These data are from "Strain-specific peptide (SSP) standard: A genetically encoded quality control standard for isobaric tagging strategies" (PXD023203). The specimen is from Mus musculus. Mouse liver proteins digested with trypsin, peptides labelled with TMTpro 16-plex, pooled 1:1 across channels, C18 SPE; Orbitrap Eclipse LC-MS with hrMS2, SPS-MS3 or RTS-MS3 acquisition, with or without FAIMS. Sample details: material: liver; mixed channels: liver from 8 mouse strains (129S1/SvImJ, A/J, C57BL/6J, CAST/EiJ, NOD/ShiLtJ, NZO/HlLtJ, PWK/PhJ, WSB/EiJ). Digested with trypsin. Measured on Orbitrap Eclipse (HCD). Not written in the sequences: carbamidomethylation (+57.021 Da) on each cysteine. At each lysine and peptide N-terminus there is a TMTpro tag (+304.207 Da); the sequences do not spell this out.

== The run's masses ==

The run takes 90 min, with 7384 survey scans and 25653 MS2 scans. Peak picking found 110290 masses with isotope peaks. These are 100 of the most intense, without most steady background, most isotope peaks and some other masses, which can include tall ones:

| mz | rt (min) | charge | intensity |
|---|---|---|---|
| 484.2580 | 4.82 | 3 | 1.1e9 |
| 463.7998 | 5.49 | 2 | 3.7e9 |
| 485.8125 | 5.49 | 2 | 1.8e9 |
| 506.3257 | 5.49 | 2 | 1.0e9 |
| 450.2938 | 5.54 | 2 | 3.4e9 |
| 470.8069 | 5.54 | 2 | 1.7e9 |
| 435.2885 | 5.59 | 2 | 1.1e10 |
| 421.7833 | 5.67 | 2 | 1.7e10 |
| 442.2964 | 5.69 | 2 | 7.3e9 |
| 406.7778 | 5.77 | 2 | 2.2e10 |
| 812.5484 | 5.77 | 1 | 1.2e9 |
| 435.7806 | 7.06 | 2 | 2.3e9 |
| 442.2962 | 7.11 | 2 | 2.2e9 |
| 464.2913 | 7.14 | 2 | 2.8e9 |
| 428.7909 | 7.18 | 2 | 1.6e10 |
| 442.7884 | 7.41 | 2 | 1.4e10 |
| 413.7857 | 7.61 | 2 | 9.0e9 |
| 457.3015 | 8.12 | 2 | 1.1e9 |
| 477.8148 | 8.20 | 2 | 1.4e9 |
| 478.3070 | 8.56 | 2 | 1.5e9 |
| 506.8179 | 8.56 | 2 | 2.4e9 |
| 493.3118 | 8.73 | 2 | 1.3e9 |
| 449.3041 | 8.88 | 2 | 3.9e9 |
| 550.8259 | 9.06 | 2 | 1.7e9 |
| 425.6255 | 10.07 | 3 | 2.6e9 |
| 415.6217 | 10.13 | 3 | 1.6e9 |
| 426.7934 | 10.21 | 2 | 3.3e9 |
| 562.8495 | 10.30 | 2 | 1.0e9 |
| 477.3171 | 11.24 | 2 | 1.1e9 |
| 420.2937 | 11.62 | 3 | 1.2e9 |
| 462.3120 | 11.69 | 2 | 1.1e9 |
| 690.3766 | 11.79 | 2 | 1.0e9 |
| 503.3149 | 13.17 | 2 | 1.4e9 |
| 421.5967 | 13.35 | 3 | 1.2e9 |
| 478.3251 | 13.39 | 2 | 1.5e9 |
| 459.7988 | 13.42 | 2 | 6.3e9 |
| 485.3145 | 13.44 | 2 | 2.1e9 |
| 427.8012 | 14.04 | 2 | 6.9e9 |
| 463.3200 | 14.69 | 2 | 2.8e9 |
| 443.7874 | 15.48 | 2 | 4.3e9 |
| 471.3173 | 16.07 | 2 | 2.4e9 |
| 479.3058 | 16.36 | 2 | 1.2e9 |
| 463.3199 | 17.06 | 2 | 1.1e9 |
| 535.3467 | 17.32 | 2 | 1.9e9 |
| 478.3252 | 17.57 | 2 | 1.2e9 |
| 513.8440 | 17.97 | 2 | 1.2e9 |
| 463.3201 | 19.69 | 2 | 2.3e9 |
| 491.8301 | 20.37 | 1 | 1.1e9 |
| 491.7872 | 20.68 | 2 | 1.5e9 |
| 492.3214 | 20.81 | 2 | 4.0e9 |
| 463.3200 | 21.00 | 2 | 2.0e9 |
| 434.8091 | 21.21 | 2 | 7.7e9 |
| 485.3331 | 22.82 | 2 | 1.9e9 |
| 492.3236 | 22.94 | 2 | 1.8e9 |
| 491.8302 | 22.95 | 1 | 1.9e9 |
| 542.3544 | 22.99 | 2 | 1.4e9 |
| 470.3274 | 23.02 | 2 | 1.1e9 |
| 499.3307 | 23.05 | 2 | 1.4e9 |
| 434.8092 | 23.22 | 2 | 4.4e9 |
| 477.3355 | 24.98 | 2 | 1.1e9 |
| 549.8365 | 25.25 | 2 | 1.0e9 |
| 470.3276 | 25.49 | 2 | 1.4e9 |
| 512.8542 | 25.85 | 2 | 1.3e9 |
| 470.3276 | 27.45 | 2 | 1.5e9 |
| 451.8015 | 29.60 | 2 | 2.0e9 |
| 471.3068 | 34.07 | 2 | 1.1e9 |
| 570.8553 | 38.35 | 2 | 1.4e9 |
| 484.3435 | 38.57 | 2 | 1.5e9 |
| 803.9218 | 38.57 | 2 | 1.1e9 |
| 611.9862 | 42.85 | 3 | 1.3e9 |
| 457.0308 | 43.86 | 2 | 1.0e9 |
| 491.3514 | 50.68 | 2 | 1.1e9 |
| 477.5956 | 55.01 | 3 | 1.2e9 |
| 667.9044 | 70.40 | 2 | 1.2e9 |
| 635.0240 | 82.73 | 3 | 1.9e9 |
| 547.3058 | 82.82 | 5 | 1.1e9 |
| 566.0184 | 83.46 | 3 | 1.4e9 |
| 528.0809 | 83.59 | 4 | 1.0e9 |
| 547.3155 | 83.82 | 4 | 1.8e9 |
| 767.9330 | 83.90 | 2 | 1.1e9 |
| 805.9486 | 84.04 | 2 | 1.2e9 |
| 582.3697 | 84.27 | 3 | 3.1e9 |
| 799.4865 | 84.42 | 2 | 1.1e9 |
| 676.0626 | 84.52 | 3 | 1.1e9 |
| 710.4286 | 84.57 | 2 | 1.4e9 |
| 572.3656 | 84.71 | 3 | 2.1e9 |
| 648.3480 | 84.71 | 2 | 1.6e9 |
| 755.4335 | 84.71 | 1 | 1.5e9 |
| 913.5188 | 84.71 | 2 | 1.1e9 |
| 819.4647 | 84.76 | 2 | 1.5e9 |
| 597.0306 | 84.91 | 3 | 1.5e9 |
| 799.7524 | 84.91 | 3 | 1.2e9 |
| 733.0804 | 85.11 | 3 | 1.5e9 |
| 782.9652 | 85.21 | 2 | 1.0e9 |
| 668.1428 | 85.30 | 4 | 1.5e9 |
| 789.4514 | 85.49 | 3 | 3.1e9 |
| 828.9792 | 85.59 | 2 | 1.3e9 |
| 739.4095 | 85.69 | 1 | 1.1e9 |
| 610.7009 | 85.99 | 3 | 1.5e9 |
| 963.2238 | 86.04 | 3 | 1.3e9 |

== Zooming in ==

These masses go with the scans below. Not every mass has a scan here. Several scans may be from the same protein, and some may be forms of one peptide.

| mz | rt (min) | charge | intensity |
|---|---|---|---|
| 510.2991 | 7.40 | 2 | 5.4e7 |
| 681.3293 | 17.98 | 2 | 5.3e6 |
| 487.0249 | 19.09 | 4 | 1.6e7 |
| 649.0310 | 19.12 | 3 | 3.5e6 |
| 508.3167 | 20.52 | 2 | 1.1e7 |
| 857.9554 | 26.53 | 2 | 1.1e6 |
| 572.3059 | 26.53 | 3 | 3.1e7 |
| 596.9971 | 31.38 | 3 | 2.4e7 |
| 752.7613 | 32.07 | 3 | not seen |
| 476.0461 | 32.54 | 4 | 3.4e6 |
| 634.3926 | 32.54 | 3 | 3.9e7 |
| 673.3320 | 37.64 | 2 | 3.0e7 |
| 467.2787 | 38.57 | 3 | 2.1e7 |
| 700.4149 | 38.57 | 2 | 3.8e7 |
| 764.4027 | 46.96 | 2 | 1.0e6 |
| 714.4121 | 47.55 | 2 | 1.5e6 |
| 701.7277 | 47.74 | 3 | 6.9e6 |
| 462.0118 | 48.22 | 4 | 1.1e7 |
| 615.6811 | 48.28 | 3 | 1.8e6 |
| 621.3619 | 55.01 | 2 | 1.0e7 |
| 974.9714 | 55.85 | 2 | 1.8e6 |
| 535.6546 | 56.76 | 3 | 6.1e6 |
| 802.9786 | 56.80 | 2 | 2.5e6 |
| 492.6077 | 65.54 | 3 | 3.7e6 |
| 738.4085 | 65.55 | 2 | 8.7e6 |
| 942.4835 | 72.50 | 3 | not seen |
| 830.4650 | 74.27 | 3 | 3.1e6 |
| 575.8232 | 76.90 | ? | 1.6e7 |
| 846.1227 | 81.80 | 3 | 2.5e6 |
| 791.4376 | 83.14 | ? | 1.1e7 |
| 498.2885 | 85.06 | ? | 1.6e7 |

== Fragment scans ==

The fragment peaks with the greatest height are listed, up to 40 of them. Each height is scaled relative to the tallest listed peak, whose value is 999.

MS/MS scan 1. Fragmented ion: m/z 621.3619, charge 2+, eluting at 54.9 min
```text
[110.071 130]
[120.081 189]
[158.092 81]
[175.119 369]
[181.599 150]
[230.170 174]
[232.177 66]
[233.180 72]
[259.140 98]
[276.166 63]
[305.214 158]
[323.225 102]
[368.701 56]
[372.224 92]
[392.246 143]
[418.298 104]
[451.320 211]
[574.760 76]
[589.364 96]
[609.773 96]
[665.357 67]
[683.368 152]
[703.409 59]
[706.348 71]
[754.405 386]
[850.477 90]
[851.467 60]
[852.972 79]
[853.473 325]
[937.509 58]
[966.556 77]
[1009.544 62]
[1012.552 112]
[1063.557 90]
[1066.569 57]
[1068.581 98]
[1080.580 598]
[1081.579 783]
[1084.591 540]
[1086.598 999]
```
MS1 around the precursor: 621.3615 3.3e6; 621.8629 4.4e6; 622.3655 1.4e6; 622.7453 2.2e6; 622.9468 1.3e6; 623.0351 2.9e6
Rank 1: SFGSAVLTR - 0.99
Matched peaks: b5 at 754.405, y1 at 175.119, b6 at 853.473, F immonium at 120.081, tag ion at 305.214, b4 at 683.368, b1 at 392.246, y2-NH3 at 259.140, y3-NH3 at 372.224, y8 at 850.477, y1-NH3 at 158.092, b7 at 966.556, b4-H2O at 665.357, y2 at 276.166, y7 at 703.409

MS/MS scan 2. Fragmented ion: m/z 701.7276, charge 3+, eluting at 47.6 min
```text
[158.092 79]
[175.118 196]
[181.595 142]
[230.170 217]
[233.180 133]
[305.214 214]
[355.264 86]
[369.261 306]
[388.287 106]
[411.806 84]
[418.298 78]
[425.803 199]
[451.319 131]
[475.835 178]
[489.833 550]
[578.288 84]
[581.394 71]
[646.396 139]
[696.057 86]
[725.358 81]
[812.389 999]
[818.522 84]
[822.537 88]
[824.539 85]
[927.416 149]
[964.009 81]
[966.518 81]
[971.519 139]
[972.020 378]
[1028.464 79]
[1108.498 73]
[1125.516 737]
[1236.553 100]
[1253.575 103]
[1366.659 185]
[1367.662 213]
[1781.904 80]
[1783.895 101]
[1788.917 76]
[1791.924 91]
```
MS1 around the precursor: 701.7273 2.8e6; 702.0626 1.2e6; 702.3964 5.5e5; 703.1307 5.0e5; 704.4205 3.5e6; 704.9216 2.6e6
Rank 1: KLQPTDSFTQSSR - 0.99
Matched peaks: y7 at 812.389, y10 at 1125.516, b3²⁺ at 489.833, b1²⁺ at 369.261, tag ion at 305.214, y12 iso1 at 1367.662, b2²⁺ at 425.803, y1 at 175.118, y12 at 1366.659, y8 at 927.416, b6²⁺ at 646.396, y11 at 1253.575, y11-NH3 at 1236.553, prec-NH3³⁺ at 696.057, y5 at 578.288, y6 at 725.358, y9 at 1028.464, y1-NH3 at 158.092, y10-NH3 at 1108.498

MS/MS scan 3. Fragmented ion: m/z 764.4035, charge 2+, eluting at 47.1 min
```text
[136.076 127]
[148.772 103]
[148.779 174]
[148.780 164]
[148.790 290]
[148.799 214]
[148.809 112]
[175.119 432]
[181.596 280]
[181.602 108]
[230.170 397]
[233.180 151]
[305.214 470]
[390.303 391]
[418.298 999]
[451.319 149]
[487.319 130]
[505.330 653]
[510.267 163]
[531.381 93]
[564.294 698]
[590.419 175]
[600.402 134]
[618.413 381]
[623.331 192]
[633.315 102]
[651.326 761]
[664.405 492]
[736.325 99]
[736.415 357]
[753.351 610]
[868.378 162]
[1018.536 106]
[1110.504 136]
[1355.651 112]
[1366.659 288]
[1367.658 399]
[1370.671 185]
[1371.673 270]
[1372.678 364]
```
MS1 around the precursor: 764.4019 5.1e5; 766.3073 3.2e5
Rank 1: LIEDNEYTAR - 0.50; else IIEDNEYTAR - 0.50
Leucine and isoleucine cannot be told apart here.
Matched peaks (top candidate): b1 at 418.298, y6 at 753.351, tag ion at 305.214, y1 at 175.119, a1 at 390.303, y4 at 510.267, y7 at 868.378, y9 at 1110.504, Y immonium at 136.076, b6 at 1018.536, y6-NH3 at 736.325, b2 at 531.381

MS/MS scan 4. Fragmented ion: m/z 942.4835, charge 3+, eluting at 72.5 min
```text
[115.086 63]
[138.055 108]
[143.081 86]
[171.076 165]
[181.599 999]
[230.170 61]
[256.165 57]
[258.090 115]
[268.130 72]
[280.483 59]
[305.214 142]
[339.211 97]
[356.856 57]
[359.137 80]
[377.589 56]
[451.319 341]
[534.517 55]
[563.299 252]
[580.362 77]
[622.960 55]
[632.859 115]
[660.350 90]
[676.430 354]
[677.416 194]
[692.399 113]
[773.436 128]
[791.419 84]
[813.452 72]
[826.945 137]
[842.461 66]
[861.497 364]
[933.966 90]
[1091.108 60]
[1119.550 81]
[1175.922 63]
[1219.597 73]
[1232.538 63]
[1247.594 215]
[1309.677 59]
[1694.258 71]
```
Rank 1: EEPLSEEEPCTSTAVPSPEK via the M+1 peak - 0.90
Matched peaks: y5 at 861.497, y1 at 451.319, b2 at 563.299, b8 at 1247.594, y3 at 677.416, tag ion at 305.214, b4 at 773.436, y3²⁺ at 339.211, b3 at 660.350, int PCT at 359.137, y2 at 580.362, a8 at 1219.597, b5-H2O at 842.461

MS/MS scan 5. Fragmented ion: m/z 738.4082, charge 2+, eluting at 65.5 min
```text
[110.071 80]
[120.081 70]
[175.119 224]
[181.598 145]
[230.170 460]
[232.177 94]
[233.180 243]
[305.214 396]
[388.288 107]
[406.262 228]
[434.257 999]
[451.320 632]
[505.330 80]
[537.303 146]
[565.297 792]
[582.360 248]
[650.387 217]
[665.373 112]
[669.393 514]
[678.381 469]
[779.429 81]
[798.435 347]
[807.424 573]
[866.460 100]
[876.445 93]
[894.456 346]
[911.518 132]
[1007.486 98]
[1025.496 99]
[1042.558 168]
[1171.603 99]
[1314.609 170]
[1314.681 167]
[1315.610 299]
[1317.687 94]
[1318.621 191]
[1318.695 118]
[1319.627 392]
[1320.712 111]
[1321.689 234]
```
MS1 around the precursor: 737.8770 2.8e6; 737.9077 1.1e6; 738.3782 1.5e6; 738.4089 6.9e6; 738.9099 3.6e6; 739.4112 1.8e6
Rank 1: EMIESMK - 0.99
Matched peaks: b1 at 434.257, b2 at 565.297, y1 at 451.320, b4 at 807.424, y3 at 669.393, b3 at 678.381, tag ion at 305.214, y4 at 798.435, b5 at 894.456, y2 at 582.360, a1 at 406.262, a3 at 650.387, y6 at 1042.558, a2 at 537.303, y5 at 911.518, a5 at 866.460, b6 at 1025.496, b6-H2O at 1007.486, b5-H2O at 876.445, a4 at 779.429

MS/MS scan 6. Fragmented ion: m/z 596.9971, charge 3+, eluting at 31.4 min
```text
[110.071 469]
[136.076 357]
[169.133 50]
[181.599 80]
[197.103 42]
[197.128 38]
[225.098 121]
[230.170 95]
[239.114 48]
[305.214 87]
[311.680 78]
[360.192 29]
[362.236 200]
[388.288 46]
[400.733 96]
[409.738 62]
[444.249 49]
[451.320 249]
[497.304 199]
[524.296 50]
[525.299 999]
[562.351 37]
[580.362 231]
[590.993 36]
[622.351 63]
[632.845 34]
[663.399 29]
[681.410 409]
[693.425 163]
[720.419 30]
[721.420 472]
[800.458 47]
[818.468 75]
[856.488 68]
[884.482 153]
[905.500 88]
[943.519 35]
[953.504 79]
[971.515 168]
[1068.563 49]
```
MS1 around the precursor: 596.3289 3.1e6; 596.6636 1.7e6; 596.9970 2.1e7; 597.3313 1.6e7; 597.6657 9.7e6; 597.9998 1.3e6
Rank 1: GYPVYSHTEK - 0.99
Matched peaks: b2 at 525.299, b4 at 721.420, H immonium at 110.071, y3 at 681.410, Y immonium at 136.076, y1 at 451.320, y2 at 580.362, b1 at 362.236, a2 at 497.304, b6 at 971.515, a4 at 693.425, b5 at 884.482, int SH at 225.098, y4-H2O²⁺ at 400.733, y5 at 905.500, tag ion at 305.214, b6-H2O at 953.504, y4 at 818.468, a5 at 856.488, b3 at 622.351, y4²⁺ at 409.738, int PV-CO at 169.133, y6 at 1068.563, y5-H2O²⁺ at 444.249, int HT at 239.114, y4-H2O at 800.458, int SH-CO at 197.103, int PV at 197.128, y2-H2O at 562.351, prec-H2O³⁺ at 590.993, a6 at 943.519, y8²⁺ at 632.845, int YPV at 360.192, y3-H2O at 663.399

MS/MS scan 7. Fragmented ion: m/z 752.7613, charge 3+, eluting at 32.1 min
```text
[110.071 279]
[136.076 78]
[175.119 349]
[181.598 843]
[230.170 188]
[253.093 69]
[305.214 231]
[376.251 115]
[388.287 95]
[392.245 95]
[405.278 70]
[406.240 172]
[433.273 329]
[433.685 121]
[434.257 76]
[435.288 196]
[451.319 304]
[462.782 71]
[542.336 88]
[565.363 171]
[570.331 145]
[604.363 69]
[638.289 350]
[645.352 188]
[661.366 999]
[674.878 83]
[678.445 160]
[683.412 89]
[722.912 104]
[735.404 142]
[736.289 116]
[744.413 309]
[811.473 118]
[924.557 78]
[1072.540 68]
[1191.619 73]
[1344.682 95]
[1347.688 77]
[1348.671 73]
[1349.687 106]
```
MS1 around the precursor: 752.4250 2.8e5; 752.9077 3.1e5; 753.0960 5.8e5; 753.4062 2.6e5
Rank 1: QHLQIQSSQSHLNK - 0.99
Matched peaks: b1 at 433.273, y1 at 451.319, H immonium at 110.071, tag ion at 305.214, b4²⁺ at 406.240, y2 at 565.363, y3 at 678.445, b2 at 570.331, b4 at 811.473, b3 at 683.412, a2 at 542.336, b5 at 924.557, b5²⁺ at 462.782, a1 at 405.278

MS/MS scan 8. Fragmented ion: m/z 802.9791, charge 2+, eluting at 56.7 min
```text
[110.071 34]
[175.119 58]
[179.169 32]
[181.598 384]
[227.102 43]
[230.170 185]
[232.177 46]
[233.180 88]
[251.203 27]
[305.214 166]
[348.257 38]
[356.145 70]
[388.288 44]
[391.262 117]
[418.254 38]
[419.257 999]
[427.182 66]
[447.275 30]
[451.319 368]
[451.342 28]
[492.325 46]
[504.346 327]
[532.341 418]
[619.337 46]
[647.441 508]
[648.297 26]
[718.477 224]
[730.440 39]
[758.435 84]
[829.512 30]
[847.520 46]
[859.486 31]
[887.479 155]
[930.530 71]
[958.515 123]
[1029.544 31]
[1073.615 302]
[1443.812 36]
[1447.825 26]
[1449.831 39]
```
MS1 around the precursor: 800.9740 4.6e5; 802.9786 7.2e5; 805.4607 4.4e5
Rank 1: NIPEEAPVK - 0.99
Matched peaks: b1 at 419.257, y3 at 647.441, b2 at 532.341, y1 at 451.319, a2 at 504.346, y7 at 1073.615, y4 at 718.477, tag ion at 305.214, b5 at 887.479, b6 at 958.515, a1 at 391.262, b4 at 758.435, int PEE at 356.145, int PEEA at 427.182, y5 at 847.520, int PE at 227.102, a4 at 730.440, a5 at 859.486, y5-H2O at 829.512

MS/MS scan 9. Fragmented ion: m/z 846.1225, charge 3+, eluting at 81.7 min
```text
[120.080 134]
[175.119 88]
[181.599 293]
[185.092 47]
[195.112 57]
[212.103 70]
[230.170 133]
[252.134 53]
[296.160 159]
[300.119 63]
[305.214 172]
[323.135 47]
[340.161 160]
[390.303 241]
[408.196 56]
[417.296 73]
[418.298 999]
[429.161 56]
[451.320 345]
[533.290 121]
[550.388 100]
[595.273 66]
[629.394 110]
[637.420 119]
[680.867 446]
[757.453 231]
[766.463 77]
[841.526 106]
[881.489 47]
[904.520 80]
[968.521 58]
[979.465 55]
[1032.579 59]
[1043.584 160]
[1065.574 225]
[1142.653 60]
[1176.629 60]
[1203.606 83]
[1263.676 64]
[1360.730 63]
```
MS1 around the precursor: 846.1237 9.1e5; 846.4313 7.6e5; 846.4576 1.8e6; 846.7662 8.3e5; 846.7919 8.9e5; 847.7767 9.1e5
Rank 1: IPNQFQGSPPTPSDESVK - 0.75
Matched peaks: b1 at 418.298, y10²⁺ at 680.867, y1 at 451.320, a1 at 390.303, b4 at 757.453, y7 at 1065.574, tag ion at 305.214, int PNQ at 340.161, int PPT at 296.160, F immonium at 120.080, y7²⁺ at 533.290, y3 at 637.420, b3 at 629.394, y2 at 550.388, b5 at 904.520, y4 at 766.463, int PN at 212.103, int PPTPSD at 595.273, y9 at 1263.676, y10 at 1360.730, int PSD at 300.119, b8 at 1176.629, b6 at 1032.579, y6 at 968.521, int PP at 195.112, int PSDE at 429.161, y5 at 881.489, int SP at 185.092

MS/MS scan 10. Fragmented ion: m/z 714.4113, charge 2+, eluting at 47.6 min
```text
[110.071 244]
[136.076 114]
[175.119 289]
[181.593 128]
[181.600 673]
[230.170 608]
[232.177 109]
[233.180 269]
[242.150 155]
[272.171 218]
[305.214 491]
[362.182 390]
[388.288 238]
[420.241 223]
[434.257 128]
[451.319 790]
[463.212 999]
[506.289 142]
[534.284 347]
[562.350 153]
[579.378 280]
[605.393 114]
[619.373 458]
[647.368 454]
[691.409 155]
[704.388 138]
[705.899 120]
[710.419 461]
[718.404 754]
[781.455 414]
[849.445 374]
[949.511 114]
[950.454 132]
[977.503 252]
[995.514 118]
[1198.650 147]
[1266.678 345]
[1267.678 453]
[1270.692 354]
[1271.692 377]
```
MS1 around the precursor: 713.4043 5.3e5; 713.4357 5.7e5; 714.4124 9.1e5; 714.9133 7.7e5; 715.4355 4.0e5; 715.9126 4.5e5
Rank 1: S[Formyl]NIAMQK - 0.90
Matched peaks: y1 at 451.319, b4 at 718.404, tag ion at 305.214, y3 at 710.419, a3 at 619.373, b3 at 647.368, y4 at 781.455, b5 at 849.445, b2 at 534.284, y2 at 579.378, b6 at 977.503, b1 at 420.241, y2-NH3 at 562.350, a2 at 506.289, prec-NH3²⁺ at 705.899, a6 at 949.511

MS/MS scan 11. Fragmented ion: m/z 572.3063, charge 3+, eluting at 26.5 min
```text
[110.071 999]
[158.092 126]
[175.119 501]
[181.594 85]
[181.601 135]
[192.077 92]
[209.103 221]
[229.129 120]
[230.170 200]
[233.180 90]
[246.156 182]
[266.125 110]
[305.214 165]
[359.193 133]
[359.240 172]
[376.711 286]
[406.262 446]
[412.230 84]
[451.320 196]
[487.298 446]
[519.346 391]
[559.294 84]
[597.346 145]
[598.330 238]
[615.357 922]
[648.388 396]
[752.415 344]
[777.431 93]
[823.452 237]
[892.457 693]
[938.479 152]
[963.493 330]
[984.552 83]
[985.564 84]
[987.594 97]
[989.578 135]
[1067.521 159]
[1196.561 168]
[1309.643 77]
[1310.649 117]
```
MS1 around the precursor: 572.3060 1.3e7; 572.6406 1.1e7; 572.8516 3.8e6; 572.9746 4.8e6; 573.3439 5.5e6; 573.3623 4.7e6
Rank 1: TLEEDAHQQIAR - 0.99
Matched peaks: H immonium at 110.071, y5 at 615.357, b5 at 892.457, y1 at 175.119, y4 at 487.298, b1 at 406.262, b3 at 648.388, b2 at 519.346, y6 at 752.415, b6 at 963.493, y6²⁺ at 376.711, y5-NH3 at 598.330, y7 at 823.452, int AH at 209.103, y2 at 246.156, y3 at 359.240, y10 at 1196.561, tag ion at 305.214, y9 at 1067.521, y8 at 938.479, y1-NH3 at 158.092, y2-NH3 at 229.129, y11 iso1 at 1310.649, int HQ at 266.125, b4 at 777.431, y7²⁺ at 412.230, y11 at 1309.643

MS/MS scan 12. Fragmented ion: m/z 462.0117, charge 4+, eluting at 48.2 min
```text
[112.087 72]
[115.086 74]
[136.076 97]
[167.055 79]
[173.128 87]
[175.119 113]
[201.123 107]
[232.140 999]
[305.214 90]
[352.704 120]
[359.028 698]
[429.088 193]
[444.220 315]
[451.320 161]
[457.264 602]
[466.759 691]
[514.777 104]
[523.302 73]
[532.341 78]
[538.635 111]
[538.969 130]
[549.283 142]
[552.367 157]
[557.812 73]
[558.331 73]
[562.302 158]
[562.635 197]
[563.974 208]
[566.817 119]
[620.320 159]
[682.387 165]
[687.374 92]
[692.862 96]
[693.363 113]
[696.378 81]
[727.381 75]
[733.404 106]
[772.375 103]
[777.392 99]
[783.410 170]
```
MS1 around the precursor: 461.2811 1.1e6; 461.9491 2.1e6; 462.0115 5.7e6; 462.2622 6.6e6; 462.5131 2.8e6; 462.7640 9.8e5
Rank 1: RGGELDISLRPDGR - 0.99
Matched peaks: y2 at 232.140, b6²⁺ at 466.759, y8²⁺ at 457.264, y4 at 444.220, y7-NH3 at 783.410, b12³⁺ iso1 at 538.969, b4²⁺ at 352.704, b8²⁺ at 566.817, y1 at 175.119, y13²⁺ iso1 at 693.363, b12³⁺ at 538.635, int IS at 201.123, y9²⁺ at 514.777, y13²⁺ at 692.862, b4-NH3 at 687.374, tag ion at 305.214, int IS-CO at 173.128, y6-NH3 at 696.378, b7²⁺ at 523.302, b3-NH3 at 558.331, b8-H2O²⁺ at 557.812, R-NH3 immonium at 112.087

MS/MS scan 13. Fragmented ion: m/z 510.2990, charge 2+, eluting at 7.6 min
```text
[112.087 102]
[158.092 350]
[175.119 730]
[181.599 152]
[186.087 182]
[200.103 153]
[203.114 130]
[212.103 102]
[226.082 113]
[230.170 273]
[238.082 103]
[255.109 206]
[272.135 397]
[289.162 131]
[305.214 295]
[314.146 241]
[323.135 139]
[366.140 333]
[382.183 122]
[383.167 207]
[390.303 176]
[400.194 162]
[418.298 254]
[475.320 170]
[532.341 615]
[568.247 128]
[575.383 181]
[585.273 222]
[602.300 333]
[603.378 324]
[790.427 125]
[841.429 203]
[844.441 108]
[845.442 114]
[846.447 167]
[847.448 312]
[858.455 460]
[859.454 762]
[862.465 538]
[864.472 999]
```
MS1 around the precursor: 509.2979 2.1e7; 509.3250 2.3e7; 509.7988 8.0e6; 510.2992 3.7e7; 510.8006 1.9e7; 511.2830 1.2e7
Rank 1: IGGAQNR - 0.99
Matched peaks: y1 at 175.119, b3 at 532.341, y2-NH3 at 272.135, y1-NH3 at 158.092, y6 at 602.300, b4 at 603.378, tag ion at 305.214, b1 at 418.298, int AQN at 314.146, y6-NH3 at 585.273, int GGA at 186.087, a4 at 575.383, a1 at 390.303, b2 at 475.320, y3-NH3 at 400.194, y2 at 289.162, R-NH3 immonium at 112.087

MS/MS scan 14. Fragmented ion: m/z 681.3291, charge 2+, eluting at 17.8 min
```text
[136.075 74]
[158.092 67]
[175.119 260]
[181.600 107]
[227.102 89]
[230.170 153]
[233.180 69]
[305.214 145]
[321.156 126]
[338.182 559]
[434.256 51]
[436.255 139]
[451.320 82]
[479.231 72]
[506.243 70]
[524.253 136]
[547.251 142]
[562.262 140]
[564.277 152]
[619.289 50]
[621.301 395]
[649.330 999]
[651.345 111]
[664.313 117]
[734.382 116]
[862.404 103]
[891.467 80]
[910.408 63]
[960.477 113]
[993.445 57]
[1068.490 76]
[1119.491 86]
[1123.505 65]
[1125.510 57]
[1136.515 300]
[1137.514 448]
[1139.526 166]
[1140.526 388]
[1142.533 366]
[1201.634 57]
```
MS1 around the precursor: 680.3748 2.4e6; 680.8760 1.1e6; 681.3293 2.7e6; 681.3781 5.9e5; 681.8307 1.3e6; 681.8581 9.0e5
Rank 1: MGGTM[Oxidation]PEYR - 0.85; else M[Oxidation]GGTMPEYR - 0.10
These differ only in where the modification sits.
Matched peaks (top candidate): prec-CH4SO²⁺ at 649.330, y2 at 338.182, y1 at 175.119, y4 at 564.277, tag ion at 305.214, y4-NH3 at 547.251, b1 at 436.255, y2-NH3 at 321.156, b5-CH4SO at 734.382, b7-CH4SO at 960.477, b4 at 651.345, y8-CH4SO at 862.404, Y immonium at 136.075, y1-NH3 at 158.092

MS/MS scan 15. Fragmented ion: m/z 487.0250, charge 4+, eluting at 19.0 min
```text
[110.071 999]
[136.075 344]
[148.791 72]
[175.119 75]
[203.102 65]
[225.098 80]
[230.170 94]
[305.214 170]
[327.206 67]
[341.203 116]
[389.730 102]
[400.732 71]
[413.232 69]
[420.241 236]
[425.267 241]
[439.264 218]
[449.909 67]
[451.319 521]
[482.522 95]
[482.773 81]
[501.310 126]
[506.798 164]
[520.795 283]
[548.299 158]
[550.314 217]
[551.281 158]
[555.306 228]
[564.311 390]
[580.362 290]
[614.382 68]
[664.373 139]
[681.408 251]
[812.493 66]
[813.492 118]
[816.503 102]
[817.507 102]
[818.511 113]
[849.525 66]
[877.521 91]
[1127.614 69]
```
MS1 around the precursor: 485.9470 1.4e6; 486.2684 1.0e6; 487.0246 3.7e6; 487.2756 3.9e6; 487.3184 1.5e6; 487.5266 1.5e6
Compared with scan 6, this peptide measures about 156.10 Da heavier. Recurring here: scan 6's y1 and y2. Moved by the same mass: that scan's b4 to 877.521 (b5 here), b6 to 1127.614 (b7 here).
Rank 1: RGYPVYSHTEK - 0.99
Matched peaks: H immonium at 110.071, y1 at 451.319, b7²⁺ at 564.311, Y immonium at 136.075, y2 at 580.362, b6²⁺ at 520.795, b7-H2O²⁺ at 555.306, b5²⁺ at 439.264, tag ion at 305.214, b3-NH3 at 664.373, b2-NH3 at 501.310, b3²⁺ at 341.203, b4²⁺ at 389.730, prec-H2O⁴⁺ at 482.522, b5 at 877.521, prec-NH3⁴⁺ at 482.773, int SH at 225.098, y4-H2O²⁺ at 400.732, b7 at 1127.614, a5 at 849.525

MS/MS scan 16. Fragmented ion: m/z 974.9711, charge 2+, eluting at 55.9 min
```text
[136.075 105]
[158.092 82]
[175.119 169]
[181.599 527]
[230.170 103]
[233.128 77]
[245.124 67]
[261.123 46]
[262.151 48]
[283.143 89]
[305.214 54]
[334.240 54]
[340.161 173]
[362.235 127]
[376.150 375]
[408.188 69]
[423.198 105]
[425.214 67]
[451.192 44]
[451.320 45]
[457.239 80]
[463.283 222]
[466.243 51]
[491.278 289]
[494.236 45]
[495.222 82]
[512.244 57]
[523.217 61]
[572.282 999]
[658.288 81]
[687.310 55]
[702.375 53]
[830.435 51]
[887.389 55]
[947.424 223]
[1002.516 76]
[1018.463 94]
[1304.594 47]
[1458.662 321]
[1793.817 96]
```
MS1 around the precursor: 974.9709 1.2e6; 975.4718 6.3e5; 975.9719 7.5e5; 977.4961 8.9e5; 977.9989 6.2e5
Rank 1: GEPGGQTAPYDFYSR - 0.99
Matched peaks: y4 at 572.282, int PYD at 376.150, y13 at 1458.662, b2 at 491.278, y7 at 947.424, a2 at 463.283, int PGGQ at 340.161, y1 at 175.119, b1 at 362.235, Y immonium at 136.075, y8 at 1018.463, y1-NH3 at 158.092, int PY-CO at 233.128, b8 at 1002.516, y3-NH3 at 408.188, y2-NH3 at 245.124, y3 at 425.214, int PYDF at 523.217, int PGGQTA at 512.244, y5 at 687.310, a1 at 334.240, tag ion at 305.214, b5 at 702.375, b6 at 830.435, y2 at 262.151, y11 at 1304.594, int PY at 261.123

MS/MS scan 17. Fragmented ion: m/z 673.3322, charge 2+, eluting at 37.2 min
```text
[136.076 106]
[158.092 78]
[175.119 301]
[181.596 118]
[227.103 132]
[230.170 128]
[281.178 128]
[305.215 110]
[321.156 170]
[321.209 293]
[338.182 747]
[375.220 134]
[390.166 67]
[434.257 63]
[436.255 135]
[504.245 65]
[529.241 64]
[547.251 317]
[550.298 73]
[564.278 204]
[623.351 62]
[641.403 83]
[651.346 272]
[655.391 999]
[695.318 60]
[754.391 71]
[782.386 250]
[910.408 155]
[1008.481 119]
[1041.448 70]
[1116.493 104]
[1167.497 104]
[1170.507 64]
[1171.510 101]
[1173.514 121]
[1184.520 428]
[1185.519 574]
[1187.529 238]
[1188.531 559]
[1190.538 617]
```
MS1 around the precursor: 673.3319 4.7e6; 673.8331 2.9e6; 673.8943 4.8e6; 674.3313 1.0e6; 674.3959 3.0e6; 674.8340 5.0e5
Relative to scan 14, this peptide measures about 15.99 Da lighter. Recurring here: scan 14's b1, b4, y1, y2 and y4.
Rank 1: MGGTMPEYR - 0.99
Matched peaks: y2 at 338.182, y4-NH3 at 547.251, y1 at 175.119, b4 at 651.346, b5 at 782.386, y4 at 564.278, y2-NH3 at 321.156, y8 at 910.408, b1 at 436.255, b7 at 1008.481, tag ion at 305.215, Y immonium at 136.076, y1-NH3 at 158.092, b3 at 550.298, a5 at 754.391, int PEY at 390.166, a4 at 623.351, y5 at 695.318

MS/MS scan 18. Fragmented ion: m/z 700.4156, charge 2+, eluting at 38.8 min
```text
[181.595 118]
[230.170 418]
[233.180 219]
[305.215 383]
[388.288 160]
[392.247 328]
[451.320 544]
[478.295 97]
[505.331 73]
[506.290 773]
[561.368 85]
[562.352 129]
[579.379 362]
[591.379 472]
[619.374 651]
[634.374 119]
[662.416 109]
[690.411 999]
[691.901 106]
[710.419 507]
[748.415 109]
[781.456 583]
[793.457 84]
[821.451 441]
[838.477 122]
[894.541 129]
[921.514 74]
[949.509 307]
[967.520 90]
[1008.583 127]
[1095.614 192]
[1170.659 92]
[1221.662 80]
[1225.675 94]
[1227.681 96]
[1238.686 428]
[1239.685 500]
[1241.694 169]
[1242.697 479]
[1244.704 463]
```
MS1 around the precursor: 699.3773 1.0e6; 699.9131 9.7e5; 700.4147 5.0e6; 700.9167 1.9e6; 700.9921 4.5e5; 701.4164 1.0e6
Against scan 10, this peptide measures about 27.99 Da lighter. The peaks in common include scan 10's y1, y2, y3 and y4. Moved by the same mass: that scan's b1 to 392.247, b2 to 506.290, b3 to 619.374, b4 to 690.411, b5 to 821.451.
Rank 1: SNIAMQK - 0.99
Matched peaks: b4 at 690.411, b2 at 506.290, b3 at 619.374, y4 at 781.456, y1 at 451.320, y3 at 710.419, a3 at 591.379, b5 at 821.451, tag ion at 305.215, y2 at 579.379, b1 at 392.247, b6 at 949.509, y5 at 894.541, y2-NH3 at 562.352, y6 at 1008.583, a4 at 662.416, prec-NH3²⁺ at 691.901, a2 at 478.295, y2-H2O at 561.368, a5 at 793.457, a6 at 921.514

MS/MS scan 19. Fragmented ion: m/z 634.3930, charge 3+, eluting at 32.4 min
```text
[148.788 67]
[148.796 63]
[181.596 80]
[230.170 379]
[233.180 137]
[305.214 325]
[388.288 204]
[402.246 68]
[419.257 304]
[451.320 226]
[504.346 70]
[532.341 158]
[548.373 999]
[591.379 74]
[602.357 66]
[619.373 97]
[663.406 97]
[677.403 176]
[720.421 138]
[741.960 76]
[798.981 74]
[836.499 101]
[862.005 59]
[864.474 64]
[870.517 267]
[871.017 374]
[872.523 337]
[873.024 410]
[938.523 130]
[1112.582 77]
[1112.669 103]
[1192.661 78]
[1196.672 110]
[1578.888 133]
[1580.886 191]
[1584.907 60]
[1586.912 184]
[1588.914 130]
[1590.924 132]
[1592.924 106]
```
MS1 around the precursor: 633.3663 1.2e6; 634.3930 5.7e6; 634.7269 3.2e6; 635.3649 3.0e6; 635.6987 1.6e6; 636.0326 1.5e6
Rank 1: NLSTGSGKPK - 0.99
Matched peaks: y2 at 548.373, tag ion at 305.214, b1 at 419.257, y1 at 451.320, b8²⁺ at 677.403, b2 at 532.341, b4 at 720.421, b3 at 619.373, y9²⁺ at 741.960, y6²⁺ at 591.379, a2 at 504.346, b6 at 864.474

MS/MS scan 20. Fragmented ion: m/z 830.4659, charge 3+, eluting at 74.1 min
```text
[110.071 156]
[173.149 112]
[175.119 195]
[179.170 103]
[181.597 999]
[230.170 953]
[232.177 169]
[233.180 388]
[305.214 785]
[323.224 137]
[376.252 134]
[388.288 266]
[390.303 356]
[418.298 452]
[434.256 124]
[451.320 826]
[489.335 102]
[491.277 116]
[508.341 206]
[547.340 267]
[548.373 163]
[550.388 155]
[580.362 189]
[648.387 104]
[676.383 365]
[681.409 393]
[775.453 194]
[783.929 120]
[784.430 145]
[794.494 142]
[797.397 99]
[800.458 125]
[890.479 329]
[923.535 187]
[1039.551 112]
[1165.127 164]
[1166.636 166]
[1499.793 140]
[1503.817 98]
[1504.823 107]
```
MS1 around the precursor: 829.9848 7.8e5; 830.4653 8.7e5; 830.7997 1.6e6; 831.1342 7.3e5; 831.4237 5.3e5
Rank 1: IEEVDKEDEITEK - 0.99
Matched peaks: y1 at 451.320, tag ion at 305.214, b1 at 418.298, y3 at 681.409, b3 at 676.383, a1 at 390.303, b5 at 890.479, b2 at 547.340, b4 at 775.453, y2 at 580.362, y5 at 923.535, b8²⁺ iso1 at 784.430, y4 at 794.494, y8²⁺ at 800.458, b8²⁺ at 783.929, a3 at 648.387

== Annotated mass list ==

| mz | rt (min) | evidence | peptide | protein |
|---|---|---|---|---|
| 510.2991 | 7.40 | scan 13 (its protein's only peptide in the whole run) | IGGAQNR | Mif (rests on one peptide) |
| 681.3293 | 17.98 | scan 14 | MGGTM[Oxidation]PEYR (site uncertain) | Glyat |
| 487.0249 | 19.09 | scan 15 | RGYPVYSHTEK | Glyat |
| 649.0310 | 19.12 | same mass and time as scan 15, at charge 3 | RGYPVYSHTEK | Glyat |
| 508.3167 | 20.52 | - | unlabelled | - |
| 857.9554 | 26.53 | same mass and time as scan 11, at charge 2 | TLEEDAHQQIAR | Pbld1 |
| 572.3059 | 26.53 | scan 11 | TLEEDAHQQIAR | Pbld1 |
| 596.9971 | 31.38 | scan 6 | GYPVYSHTEK | Glyat |
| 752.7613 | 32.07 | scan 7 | QHLQIQSSQSHLNK | Glyat |
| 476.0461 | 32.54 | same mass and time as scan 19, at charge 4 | NLSTGSGKPK | Glyat |
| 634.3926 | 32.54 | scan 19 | NLSTGSGKPK | Glyat |
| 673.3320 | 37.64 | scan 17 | MGGTMPEYR | Glyat |
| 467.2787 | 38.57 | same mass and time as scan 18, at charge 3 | SNIAMQK | Glyat |
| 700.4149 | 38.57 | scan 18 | SNIAMQK | Glyat |
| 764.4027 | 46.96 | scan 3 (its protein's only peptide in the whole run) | LIEDNEYTAR (I or L uncertain) | Src (or a close relative) (rests on one peptide) |
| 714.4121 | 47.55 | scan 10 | S[Formyl]NIAMQK | Glyat |
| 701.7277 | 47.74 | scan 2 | KLQPTDSFTQSSR | Pbld1 |
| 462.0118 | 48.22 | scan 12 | RGGELDISLRPDGR | Pbld1 |
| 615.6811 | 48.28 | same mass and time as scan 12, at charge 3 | RGGELDISLRPDGR | Pbld1 |
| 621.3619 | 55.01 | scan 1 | SFGSAVLTR | Aqp1 |
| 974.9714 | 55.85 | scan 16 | GEPGGQTAPYDFYSR | Pbld1 |
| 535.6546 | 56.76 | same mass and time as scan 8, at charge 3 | NIPEEAPVK | Nnt |
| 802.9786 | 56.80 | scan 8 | NIPEEAPVK | Nnt |
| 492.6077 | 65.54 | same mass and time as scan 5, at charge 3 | EMIESMK | Nnt |
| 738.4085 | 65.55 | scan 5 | EMIESMK | Nnt |
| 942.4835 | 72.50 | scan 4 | EEPLSEEEPCTSTAVPSPEK via the M+1 peak | Nop58 |
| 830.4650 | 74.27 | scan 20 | IEEVDKEDEITEK | Nop58 |
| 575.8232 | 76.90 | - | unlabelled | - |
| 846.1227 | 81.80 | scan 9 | IPNQFQGSPPTPSDESVK (uncertain) | - |
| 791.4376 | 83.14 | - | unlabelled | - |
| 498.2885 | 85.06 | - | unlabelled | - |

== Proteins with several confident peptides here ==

- Scans 2, 11, 12 and 16: 4 peptides of Phenazine biosynthesis-like domain-containing protein 1 (Pbld1, Q9DCG6). These scans cover residues 29-40, 52-64, 202-216 and 258-271 of its 288 residues.
- Scans 4 and 20: 2 peptides of Nucleolar protein 58 (Nop58, Q6DFW4). These scans cover residues 445-457 and 505-524 of its 536 residues.
- Scans 5 and 8: 2 peptides of NAD(P) transhydrogenase, mitochondrial (Nnt, Q61941). These scans cover residues 332-338 and 443-451 of its 1086 residues.
- Scans 6, 7, 10, 14, 15, 17, 18 and 19: 6 peptides of Glycine N-acyltransferase (Glyat, Q91XE0). These scans cover residues 100-113, 152-161, 230-238 and 257-274 of its 296 residues.